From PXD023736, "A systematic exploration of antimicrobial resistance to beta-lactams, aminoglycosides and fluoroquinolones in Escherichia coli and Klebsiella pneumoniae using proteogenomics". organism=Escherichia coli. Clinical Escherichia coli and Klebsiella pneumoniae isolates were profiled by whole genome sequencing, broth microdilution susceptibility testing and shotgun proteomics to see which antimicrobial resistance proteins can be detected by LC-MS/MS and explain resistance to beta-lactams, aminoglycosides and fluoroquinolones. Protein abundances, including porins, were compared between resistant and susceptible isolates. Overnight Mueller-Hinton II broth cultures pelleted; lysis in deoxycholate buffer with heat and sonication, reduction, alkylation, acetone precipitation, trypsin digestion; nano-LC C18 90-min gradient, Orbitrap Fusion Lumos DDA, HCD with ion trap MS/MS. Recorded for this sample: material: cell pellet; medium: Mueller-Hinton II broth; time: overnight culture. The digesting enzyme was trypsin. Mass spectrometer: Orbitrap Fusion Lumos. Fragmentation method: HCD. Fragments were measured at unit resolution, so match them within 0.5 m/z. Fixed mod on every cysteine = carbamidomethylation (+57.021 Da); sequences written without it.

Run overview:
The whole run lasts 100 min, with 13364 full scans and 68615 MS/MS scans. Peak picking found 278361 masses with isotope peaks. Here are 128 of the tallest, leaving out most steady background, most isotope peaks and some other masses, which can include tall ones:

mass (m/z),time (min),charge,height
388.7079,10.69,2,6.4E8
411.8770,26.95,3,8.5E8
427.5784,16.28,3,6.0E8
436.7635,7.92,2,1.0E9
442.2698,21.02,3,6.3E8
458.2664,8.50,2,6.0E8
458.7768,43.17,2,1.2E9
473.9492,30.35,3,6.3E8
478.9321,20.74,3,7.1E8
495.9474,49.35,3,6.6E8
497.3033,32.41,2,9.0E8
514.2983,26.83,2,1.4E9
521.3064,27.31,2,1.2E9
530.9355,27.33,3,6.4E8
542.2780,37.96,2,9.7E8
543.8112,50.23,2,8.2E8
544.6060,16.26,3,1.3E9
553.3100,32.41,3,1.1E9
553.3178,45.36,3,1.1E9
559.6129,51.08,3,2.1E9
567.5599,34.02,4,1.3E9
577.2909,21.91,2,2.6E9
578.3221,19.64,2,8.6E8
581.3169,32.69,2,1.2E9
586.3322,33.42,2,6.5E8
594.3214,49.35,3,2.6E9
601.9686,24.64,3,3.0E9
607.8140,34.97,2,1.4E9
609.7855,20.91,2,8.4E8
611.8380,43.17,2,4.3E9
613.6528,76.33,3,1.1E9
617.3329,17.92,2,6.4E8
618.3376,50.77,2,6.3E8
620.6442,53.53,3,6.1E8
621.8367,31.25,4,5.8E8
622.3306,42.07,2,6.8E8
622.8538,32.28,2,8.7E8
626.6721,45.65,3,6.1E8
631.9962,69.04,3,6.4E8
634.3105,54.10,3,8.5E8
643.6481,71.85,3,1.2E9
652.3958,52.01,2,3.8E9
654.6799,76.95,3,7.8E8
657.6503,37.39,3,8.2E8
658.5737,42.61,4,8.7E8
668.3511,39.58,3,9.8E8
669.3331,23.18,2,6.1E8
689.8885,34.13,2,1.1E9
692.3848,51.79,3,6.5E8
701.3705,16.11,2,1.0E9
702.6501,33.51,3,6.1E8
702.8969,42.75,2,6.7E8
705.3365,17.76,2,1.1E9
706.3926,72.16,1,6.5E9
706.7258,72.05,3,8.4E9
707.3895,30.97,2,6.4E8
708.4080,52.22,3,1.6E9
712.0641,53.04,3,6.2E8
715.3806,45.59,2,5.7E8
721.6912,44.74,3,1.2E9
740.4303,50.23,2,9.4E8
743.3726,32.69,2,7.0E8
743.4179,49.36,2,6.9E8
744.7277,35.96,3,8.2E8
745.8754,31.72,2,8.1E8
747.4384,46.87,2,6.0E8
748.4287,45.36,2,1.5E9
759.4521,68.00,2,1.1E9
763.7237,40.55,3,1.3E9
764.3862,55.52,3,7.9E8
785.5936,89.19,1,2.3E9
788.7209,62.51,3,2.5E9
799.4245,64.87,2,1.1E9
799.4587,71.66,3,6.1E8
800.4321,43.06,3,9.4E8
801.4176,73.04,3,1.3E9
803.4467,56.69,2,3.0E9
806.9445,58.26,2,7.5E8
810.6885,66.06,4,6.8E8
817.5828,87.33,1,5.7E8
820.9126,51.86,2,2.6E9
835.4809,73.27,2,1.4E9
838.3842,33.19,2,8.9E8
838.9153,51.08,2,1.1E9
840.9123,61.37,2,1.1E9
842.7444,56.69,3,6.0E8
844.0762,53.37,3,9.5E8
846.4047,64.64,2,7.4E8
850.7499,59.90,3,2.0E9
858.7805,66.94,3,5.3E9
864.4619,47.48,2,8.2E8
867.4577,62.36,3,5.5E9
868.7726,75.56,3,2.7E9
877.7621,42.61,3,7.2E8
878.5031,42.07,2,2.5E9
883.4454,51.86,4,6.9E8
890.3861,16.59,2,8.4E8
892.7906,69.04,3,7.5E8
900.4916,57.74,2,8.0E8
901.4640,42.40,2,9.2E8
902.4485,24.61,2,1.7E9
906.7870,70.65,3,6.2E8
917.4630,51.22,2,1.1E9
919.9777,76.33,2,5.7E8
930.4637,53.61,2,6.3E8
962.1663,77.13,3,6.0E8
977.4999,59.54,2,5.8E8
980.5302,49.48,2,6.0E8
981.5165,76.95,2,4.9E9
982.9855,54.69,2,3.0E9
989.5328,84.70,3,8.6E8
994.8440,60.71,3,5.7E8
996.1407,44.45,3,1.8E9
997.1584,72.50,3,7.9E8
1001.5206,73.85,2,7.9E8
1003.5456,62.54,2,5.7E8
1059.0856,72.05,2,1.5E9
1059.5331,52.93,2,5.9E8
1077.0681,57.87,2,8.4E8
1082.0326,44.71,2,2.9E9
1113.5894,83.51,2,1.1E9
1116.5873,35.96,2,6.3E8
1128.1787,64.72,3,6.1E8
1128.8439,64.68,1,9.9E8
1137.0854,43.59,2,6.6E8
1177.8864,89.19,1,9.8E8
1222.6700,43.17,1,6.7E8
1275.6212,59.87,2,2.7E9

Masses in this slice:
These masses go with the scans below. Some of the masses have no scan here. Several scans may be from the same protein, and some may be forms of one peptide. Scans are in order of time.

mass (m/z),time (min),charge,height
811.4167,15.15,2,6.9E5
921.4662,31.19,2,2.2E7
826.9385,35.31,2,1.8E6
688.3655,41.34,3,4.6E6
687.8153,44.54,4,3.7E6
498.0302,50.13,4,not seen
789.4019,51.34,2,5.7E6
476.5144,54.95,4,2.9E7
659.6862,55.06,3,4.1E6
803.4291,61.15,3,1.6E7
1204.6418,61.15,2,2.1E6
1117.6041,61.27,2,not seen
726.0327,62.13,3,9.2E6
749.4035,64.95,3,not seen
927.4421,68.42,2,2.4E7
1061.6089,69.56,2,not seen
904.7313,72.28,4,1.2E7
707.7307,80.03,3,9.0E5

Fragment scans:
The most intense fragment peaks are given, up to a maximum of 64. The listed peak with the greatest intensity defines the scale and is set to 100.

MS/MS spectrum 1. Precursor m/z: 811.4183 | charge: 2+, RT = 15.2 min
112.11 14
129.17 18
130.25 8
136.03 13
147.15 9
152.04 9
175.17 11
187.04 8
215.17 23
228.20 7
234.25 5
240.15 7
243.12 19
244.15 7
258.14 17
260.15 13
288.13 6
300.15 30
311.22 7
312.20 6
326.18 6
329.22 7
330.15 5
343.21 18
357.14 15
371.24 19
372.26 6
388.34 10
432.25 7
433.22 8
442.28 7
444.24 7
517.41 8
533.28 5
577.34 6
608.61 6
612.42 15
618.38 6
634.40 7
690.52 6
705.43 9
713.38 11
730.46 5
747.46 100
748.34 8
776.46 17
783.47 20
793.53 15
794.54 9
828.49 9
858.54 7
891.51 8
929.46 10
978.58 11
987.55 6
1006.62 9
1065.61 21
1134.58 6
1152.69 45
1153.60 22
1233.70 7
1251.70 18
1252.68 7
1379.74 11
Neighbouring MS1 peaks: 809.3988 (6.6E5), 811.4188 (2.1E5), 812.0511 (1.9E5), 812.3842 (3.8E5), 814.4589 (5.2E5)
Annotation: y1 (147.15), y2 (260.15), y3 (388.34), y4 (517.41), y5 (618.38), y6 (705.43), y7 (776.46), y8 (891.51), y9 (978.58), y10 (1065.61), y10^2 (533.28), y11 (1152.69), y12 (1251.70), y14 (1379.74), y14^2 (690.52), b2 (243.12), b3 (300.15), b4 (371.24), y1-H2O (129.17), y11-H2O (1134.58), y12-H2O (1233.70), b8-H2O (713.38), b9-H2O (828.49), a2 (215.17), a4 (343.21), a5 (442.28), b4 isotope (372.26), y11 isotope (1153.60), y12 isotope (1252.68)
Plausible peptides:
1. IEGAVSSSDASTEKLK, probability 0.99

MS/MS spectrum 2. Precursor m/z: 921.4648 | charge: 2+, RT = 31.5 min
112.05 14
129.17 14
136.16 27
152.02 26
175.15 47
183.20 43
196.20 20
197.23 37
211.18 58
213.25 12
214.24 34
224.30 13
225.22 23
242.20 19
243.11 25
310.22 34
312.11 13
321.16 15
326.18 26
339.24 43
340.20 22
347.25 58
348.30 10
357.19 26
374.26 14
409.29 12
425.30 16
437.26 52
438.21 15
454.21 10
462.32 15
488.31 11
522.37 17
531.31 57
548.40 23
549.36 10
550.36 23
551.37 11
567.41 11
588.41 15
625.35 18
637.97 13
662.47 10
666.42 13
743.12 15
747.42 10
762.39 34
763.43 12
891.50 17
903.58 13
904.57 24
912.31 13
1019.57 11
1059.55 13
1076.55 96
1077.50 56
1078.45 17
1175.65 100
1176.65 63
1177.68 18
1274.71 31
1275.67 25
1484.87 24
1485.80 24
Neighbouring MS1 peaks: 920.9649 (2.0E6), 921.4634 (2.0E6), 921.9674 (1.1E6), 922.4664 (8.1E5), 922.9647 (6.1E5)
Annotation: no ion series assigned
Plausible peptides: no confident match

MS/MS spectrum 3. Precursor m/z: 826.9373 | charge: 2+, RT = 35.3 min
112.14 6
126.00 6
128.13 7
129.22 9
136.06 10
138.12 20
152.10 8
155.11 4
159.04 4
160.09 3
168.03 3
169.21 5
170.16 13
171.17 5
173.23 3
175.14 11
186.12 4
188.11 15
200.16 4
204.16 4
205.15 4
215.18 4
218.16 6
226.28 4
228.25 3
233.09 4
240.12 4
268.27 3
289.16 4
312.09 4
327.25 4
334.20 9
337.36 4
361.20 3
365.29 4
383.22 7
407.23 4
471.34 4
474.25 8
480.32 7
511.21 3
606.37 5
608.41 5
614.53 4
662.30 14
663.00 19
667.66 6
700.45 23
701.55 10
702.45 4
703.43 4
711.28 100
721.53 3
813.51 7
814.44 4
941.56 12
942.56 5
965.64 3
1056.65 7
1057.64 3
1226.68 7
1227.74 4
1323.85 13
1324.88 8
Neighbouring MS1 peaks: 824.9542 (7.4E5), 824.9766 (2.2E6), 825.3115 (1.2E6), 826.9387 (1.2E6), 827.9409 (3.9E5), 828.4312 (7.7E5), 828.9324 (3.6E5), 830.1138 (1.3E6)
Annotation: y1 (175.14), y4 (474.25), y6 (700.45), y7 (813.51), y7^2 (407.23), y8 (941.56), y8^2 (471.34), y9 (1056.65), y11 (1226.68), y12 (1323.85), y12^2 (662.30), y13^2 (711.28), b2 (233.09), b2-H2O (215.18), b3-H2O (312.09), y6 isotope (701.55), y7 isotope (814.44), y8 isotope (942.56), y9 isotope (1057.64), y11 isotope (1227.74), y12 isotope (1324.88)
Plausible peptides:
1. MTPPGLDKLPEAVER, probability 0.99

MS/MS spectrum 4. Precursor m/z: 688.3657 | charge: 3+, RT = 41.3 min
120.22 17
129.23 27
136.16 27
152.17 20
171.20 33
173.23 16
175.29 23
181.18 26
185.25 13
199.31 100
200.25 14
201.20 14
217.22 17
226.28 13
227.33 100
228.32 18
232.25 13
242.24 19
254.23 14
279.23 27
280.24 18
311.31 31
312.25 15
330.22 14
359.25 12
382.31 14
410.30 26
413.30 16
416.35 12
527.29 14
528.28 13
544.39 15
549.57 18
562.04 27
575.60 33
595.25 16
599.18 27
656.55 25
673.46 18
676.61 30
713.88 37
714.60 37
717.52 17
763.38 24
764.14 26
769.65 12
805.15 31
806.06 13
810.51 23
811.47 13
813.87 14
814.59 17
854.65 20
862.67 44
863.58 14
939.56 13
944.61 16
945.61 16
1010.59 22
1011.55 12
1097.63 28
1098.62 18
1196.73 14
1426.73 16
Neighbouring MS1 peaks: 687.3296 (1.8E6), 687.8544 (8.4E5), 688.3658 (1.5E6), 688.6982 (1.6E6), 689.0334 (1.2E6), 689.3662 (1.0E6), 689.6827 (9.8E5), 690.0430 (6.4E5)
Annotation: no ion series assigned
Plausible peptides: no peptide assigned

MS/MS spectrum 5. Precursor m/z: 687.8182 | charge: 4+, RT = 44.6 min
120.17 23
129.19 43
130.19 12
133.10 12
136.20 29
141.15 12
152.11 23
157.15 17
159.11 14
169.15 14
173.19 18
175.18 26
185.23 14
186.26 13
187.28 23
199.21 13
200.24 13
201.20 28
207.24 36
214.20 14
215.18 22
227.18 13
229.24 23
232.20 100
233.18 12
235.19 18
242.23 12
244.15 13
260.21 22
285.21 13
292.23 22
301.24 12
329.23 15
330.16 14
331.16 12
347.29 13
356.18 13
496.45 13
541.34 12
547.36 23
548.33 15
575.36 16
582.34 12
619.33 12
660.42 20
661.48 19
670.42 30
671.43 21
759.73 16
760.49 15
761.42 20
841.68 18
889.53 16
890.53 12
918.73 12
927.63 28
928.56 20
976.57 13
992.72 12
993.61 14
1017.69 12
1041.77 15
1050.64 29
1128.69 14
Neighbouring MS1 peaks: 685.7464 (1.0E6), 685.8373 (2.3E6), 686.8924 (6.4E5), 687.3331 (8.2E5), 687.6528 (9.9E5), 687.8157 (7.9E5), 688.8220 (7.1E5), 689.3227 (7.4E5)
Annotation: y1 (175.18), y4 (575.36), y6 (761.42), y7 (889.53), y8 (1017.69), y13^2 (841.68), y15^2 (927.63), b2 (260.21), b3 (347.29), y1-H2O (157.15), b2-H2O (242.23), b3-H2O (329.23), a1 (133.10), a2 (232.20), immonium F (120.17), immonium Y (136.20), immonium W (159.11)
Plausible peptides:
1. CVSFGVNMGDYHLNHQQGETWLR, probability 0.99

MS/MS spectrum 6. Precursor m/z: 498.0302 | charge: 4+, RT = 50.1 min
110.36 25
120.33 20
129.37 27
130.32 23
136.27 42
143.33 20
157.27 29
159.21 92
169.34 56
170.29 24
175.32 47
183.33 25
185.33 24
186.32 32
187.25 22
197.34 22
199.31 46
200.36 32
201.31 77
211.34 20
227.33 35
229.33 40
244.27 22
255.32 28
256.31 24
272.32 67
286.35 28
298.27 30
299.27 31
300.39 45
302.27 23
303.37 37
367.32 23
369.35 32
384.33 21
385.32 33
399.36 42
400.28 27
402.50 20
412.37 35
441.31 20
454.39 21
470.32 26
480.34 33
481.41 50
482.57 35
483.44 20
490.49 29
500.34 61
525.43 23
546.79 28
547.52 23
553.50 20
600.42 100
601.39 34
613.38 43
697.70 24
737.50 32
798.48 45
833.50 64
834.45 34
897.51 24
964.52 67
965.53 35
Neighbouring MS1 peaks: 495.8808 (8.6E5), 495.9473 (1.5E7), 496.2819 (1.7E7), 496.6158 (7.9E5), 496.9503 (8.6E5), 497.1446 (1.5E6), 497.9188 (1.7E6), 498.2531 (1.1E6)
Annotation: y1 (175.32), y2 (303.37), y5 (600.42), y6 (737.50), y6^2 (369.35), y8^2 (490.49), y9^2 (546.79), y11^2 (697.70), b2 (227.33), b3 (298.27), b4 (412.37), b5 (525.43), b8 (897.51), y1-H2O (157.27), y2-NH3 (286.35), a2 (199.31), immonium W (159.21), y5 isotope (601.39)
Plausible peptides:
1. LIANIADWLELHPAEKR, probability 0.99

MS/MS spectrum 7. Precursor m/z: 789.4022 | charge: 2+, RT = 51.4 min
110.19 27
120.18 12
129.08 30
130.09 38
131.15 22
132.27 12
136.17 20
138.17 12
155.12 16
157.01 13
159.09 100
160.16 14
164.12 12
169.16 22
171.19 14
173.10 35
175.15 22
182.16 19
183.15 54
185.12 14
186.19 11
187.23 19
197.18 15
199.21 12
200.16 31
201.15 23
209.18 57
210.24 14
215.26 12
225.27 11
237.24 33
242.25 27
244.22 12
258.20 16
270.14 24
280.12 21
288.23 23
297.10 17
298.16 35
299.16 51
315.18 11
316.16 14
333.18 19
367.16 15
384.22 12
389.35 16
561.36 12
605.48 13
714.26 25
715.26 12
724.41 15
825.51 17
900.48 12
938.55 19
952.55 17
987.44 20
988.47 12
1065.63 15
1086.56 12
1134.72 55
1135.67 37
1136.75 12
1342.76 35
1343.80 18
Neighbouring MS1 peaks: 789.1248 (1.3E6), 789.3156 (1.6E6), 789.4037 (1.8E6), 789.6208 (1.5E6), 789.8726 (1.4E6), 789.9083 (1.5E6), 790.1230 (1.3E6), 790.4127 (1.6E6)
Annotation: y1 (175.15), y3 (389.35), y5 (561.36), y6 (724.41), y7 (825.51), y8 (938.55), y10 (1134.72), b2 (316.16), y1-H2O (157.01), y2-H2O (258.20), b2-H2O (298.16), a2 (288.23), immonium Y (136.17), immonium W (159.09), y10 isotope (1135.67)
Plausible peptides:
1. EWQPVLTYGDLTR, probability 0.99

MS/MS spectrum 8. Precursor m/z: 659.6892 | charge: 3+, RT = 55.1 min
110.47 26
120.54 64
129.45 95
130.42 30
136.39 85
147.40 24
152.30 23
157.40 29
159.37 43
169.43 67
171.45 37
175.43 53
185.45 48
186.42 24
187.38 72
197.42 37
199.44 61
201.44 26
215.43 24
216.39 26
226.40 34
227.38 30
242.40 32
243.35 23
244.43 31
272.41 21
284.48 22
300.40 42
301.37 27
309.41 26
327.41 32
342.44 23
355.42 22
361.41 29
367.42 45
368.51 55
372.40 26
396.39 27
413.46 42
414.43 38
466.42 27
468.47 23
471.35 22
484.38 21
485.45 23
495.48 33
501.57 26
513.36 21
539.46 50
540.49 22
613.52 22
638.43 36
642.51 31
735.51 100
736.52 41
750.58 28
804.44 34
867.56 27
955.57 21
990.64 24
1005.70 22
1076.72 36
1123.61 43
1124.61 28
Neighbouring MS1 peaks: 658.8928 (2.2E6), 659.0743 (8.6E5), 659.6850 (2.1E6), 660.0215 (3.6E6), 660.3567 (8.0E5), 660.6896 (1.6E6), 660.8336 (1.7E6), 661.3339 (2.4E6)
Annotation: y1 (175.43), y4 (539.46), y5 (638.43), y6 (735.51), y6^2 (368.51), y8 (955.57), y10 (1123.61), b3 (342.44), b4 (413.46), b6 (613.52), y1-H2O (157.40), a2 (199.44), immonium Y (136.39), y6 isotope (736.52), y10 isotope (1124.61)
Plausible peptides:
1. LIDALSQLPAGYPVYSNR, probability 0.99

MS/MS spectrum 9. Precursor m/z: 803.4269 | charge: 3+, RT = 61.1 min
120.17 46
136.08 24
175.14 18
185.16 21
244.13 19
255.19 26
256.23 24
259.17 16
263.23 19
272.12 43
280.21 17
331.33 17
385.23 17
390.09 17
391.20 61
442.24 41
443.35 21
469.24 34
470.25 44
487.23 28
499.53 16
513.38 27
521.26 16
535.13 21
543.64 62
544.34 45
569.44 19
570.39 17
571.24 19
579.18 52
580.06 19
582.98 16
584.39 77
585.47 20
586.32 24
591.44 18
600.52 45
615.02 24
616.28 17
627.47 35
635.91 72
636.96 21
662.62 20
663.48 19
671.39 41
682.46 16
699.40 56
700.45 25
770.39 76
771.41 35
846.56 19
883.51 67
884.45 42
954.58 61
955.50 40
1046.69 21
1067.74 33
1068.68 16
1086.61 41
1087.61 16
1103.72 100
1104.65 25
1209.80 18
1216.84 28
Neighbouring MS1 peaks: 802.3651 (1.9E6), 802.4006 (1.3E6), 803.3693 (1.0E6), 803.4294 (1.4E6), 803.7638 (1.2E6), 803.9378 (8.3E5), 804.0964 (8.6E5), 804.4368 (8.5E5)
Annotation: y1 (175.14), y2 (272.12), y3 (385.23), y4 (442.24), y5 (513.38), y6 (584.39), y7 (699.40), y8 (770.39), y9 (883.51), y10 (954.58), y11 (1067.74), y13 (1209.80), b10 (1086.61), b11^2 (600.52), b12^2 (635.91), b13^2 (671.39), y2-NH3 (255.19), y7-NH3 (682.46), b17-H2O^2 (846.56), immonium Y (136.08), y6 isotope (585.47), y7 isotope (700.45), y8 isotope (771.41), y9 isotope (884.45), y10 isotope (955.50), y11 isotope (1068.68), b10 isotope (1087.61)
Plausible peptides:
1. LSGQHNYTNALAALALADAAGLPR, probability 0.99

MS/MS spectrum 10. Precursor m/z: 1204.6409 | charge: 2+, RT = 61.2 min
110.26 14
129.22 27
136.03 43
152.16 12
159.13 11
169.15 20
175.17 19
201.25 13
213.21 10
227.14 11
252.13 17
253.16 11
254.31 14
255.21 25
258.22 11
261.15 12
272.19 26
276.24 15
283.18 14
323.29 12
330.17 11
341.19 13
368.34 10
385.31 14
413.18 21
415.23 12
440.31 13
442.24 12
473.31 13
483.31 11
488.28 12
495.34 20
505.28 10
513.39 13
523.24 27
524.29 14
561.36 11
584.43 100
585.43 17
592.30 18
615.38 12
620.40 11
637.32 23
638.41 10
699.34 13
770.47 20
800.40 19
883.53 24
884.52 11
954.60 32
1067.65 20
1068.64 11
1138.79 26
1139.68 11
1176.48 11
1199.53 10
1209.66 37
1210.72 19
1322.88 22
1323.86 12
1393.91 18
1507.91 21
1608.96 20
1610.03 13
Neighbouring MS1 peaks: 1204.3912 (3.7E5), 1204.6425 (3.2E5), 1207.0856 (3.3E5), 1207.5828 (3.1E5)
The same neutral mass as scan 9, in a different charge state and at about the same time. The peaks in common include scan 9's y5, y6, y7, y8, y9, y10, y11 and y13.
Annotation: y1 (175.17), y2 (272.19), y3 (385.31), y4 (442.24), y5 (513.39), y6 (584.43), y7 (699.34), y8 (770.47), y9 (883.53), y10 (954.60), y11 (1067.65), y12 (1138.79), y13 (1209.66), y14 (1322.88), y15 (1393.91), y16 (1507.91), y17 (1608.96), b2 (201.25), b3 (258.22), b5 (523.24), b6 (637.32), b7 (800.40), b11 (1199.53), y2-H2O (254.31), y2-NH3 (255.21), b5-H2O (505.28), b6-NH3 (620.40), y3-NH3 or b4-H2O (368.34), a5 or y5-H2O (495.34), immonium H (110.26), immonium Y (136.03), y6 isotope (585.43), b6 isotope (638.41), y11 isotope (1068.64), y12 isotope (1139.68), y13 isotope (1210.72), y14 isotope (1323.86), y17 isotope (1610.03)
Plausible peptides:
1. LSGQHNYTNALAALALADAAGLPR, probability 0.99

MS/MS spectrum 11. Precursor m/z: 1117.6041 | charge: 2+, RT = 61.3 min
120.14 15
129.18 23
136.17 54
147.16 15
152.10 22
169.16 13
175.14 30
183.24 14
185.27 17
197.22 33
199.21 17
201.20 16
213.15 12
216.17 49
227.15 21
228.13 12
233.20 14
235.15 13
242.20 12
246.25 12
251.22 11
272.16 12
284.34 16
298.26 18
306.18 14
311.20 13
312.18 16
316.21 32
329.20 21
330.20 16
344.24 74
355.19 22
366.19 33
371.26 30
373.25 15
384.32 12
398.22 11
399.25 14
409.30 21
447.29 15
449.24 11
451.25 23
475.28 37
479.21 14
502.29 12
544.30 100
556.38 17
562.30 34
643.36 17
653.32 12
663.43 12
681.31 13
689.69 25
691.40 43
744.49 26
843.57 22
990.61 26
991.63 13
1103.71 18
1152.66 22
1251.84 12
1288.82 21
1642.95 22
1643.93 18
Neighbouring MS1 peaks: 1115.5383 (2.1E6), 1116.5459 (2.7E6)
Annotation: y1 (175.14), y3 (373.25), y7 (744.49), y8 (843.57), y9 (990.61), y10 (1103.71), y12 (1288.82), y15 (1642.95), b2 (201.20), b3 (316.21), b4 (479.21), y5-NH3 (556.38), b2-H2O (183.24), b3-H2O (298.26), a4 (451.25), immonium F (120.14), immonium Y (136.17), y9 isotope (991.63), y15 isotope (1643.93)
Plausible peptides:
1. ISDYLPEQGQLFVGNSLVVR, probability 0.90

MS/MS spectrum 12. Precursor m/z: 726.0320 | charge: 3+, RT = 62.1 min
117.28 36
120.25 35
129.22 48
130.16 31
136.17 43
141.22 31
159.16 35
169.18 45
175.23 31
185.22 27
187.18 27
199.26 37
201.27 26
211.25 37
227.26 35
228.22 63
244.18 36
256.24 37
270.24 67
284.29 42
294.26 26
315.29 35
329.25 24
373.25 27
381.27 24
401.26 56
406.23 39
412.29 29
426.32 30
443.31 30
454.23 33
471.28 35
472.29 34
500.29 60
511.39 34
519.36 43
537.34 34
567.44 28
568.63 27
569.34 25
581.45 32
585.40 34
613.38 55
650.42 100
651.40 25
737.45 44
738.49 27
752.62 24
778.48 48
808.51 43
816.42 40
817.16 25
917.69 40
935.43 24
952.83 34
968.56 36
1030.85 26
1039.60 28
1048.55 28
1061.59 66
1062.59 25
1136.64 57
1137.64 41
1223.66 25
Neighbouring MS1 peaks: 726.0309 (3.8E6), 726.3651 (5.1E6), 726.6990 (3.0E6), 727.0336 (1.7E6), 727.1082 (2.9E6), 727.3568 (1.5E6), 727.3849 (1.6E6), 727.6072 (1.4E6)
Annotation: y2 (294.26), y4 (537.34), y5 (650.42), y6 (737.45), y7 (808.51), y8 (968.56), y9 (1039.60), y10 (1136.64), y11 (1223.66), b2 (228.22), y1-H2O (129.22), immonium F (120.25), y5 isotope (651.40), y6 isotope (738.49)
Plausible peptides:
1. VQPGDMVLLSPACASLDQFK, probability 0.99

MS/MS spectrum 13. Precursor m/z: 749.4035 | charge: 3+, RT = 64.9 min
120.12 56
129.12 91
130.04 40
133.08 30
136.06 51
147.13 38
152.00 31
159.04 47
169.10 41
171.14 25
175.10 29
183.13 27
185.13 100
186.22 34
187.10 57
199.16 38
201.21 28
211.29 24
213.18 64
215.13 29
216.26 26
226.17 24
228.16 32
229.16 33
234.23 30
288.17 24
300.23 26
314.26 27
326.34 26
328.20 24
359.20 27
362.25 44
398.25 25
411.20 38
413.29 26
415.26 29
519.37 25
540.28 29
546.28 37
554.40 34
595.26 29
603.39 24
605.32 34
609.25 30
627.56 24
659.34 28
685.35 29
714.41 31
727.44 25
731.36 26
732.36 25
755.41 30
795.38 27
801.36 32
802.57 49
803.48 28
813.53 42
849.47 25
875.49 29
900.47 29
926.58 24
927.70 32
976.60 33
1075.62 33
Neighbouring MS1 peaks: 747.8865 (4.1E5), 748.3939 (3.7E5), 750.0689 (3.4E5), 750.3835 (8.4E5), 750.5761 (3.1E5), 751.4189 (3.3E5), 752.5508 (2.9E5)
Annotation: y1 (147.13), y2 (234.23), y4 (362.25), y6 (546.28), y7 (659.34), y9 (875.49), y10 (976.60), b2 (213.18), b3 (314.26), b4 (411.20), b5 (540.28), b8 (813.53), b9 (926.58), y1-H2O (129.12), y3-NH3 (288.17), a2 (185.13)
Plausible peptides:
1. VITPETTALLCATDTLALGASK, probability 0.99

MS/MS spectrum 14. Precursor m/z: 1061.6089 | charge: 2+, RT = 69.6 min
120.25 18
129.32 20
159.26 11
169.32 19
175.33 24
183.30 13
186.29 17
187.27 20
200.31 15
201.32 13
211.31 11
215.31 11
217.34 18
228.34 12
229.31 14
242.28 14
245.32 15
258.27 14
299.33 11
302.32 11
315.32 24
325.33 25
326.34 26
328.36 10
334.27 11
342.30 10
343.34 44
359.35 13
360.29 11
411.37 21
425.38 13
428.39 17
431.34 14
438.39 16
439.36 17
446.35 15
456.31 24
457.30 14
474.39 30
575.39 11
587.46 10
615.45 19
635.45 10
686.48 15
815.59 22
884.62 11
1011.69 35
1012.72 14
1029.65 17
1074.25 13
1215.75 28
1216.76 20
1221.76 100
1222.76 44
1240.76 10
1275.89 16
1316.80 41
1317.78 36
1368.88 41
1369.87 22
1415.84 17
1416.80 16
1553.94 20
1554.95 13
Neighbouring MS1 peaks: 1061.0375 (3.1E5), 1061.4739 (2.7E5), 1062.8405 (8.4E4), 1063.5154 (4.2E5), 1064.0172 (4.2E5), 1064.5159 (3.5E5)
Annotation: y1 (175.33), y4 (474.39), y5 (587.46), y6 (686.48), y7 (815.59), y9 (1011.69), y11 (1221.76), y12 (1368.88), y14 (1553.94), b2 (228.34), b3 (343.34), b4 (456.31), y3-H2O (359.35), b2-NH3 (211.31), b3-H2O (325.33), b3-NH3 (326.34), b4-H2O (438.39), b4-NH3 (439.36), b8-NH3 (884.62), a2 (200.31), a3 (315.32), a4 (428.39), immonium F (120.25), y9 isotope (1012.72), y11 isotope (1222.76), y12 isotope (1369.87), y14 isotope (1554.95)
Plausible peptides:
1. QVDILGKFPLPVEVIPMAR, probability 0.99

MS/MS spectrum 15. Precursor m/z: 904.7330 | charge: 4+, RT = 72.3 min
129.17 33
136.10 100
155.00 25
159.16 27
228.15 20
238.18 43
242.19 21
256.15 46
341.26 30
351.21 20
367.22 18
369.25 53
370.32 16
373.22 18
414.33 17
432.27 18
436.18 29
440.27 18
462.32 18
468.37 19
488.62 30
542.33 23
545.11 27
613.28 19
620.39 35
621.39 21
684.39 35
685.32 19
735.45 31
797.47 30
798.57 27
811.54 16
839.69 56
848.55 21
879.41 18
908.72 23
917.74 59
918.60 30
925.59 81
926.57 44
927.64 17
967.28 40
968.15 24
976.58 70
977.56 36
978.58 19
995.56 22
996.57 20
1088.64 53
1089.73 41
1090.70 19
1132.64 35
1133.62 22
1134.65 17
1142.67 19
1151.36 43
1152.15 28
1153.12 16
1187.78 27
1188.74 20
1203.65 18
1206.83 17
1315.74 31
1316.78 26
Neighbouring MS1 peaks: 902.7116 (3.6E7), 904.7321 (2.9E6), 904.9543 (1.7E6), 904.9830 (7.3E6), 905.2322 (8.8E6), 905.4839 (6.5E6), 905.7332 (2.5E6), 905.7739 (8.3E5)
Annotation: y4 (436.18), y6 (620.39), y7 (735.45), y8 (848.55), y9 (995.56), y10 (1132.64), y11 (1203.65), y17^2 (839.69), y19^2 (917.74), y20^2 (967.28), y24^2 (1151.36), b5 (542.33), b6 (613.28), b7 (684.39), b8 (797.47), b9 (925.59), b10 (1088.64), b10^2 (545.11), b11 (1187.78), b12 (1315.74), y1-H2O (129.17), immonium Y (136.10), immonium W (159.16), b7 isotope (685.32), b9 isotope (926.57), b10 isotope (1089.73), y10 isotope (1133.62), b11 isotope (1188.74), b12 isotope (1316.78)
Plausible peptides:
1. KAVGWAALQYVQPGTIVGVGTGSTAAHFIDALGTMK, probability 0.99

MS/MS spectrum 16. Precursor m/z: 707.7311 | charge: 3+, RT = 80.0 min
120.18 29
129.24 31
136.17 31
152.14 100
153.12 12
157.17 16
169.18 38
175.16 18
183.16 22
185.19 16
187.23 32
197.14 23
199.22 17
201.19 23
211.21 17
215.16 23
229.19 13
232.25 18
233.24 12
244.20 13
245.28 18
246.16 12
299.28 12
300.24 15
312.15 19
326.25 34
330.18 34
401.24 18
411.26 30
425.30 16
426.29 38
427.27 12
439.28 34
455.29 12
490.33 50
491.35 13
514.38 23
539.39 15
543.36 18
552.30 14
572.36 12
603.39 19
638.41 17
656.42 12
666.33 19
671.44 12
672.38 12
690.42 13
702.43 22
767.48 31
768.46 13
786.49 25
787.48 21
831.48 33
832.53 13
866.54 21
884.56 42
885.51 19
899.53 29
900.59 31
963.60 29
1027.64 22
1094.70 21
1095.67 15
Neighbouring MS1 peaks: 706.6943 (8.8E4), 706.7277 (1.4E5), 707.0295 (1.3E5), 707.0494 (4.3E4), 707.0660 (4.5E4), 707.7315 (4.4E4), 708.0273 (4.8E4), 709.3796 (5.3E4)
Annotation: y1 (175.16), y3^2 (197.14), y4 (490.33), y5 (603.39), y6 (702.43), y7 (831.48), y9 (1027.64), y9^2 (514.38), b2 (211.21), b3 (326.25), b4 (439.28), b5 (552.30), b8 (884.56), b10 (1094.70), y1-H2O (157.17), y2-NH3 (229.19), b8-H2O (866.54), b9-H2O (963.60), a2 (183.16), a4 (411.26), immonium F (120.18), y7 isotope (832.53), b8 isotope (885.51), b10 isotope (1095.67)
Plausible peptides:
1. [-17.0265]-QVDILGKFPLPVEVIPM[+15.9949]AR, probability 0.99

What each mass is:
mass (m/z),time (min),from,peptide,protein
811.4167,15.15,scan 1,IEGAVSSSDASTEKLK,rpiA
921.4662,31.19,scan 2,unassigned,-
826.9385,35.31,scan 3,MTPPGLDKLPEAVER,murD
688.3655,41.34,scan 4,unassigned,-
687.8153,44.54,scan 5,CVSFGVNMGDYHLNHQQGETWLR,murD
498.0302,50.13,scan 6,LIANIADWLELHPAEKR,menD
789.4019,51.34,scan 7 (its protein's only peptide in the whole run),EWQPVLTYGDLTR,murB (rests on one peptide)
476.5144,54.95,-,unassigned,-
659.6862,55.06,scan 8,LIDALSQLPAGYPVYSNR,menD
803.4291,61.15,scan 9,LSGQHNYTNALAALALADAAGLPR,murD
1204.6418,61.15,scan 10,LSGQHNYTNALAALALADAAGLPR,murD
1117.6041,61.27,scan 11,ISDYLPEQGQLFVGNSLVVR,menD
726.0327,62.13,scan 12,VQPGDMVLLSPACASLDQFK,murD
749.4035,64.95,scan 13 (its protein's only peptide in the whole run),VITPETTALLCATDTLALGASK,treR (rests on one peptide)
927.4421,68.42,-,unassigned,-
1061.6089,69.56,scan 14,QVDILGKFPLPVEVIPMAR,rpiA
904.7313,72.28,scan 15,KAVGWAALQYVQPGTIVGVGTGSTAAHFIDALGTMK,rpiA
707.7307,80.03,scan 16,[-17.0265]-QVDILGKFPLPVEVIPM[+15.9949]AR,rpiA

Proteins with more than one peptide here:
- Scans 1, 14, 15 and 16: 3 peptides of Ribose-5-phosphate isomerase A (rpiA, P0A7Z2). These scans cover residues 8-43, 46-61 and 122-140 of its 219 residues.
- Scans 3, 5, 9, 10 and 12: 4 peptides of UDP-N-acetylmuramoylalanine--D-glutamate ligase (murD, Q8X9Y9). These scans cover residues 39-53, 228-250, 264-287 and 402-421 of its 438 residues.
- Scans 6, 8 and 11: 3 peptides of 2-succinyl-5-enolpyruvyl-6-hydroxy-3-cyclohexene-1-carboxylate synthase (menD, Q8XDX8). These scans cover residues 326-342 and 376-413 of its 556 residues.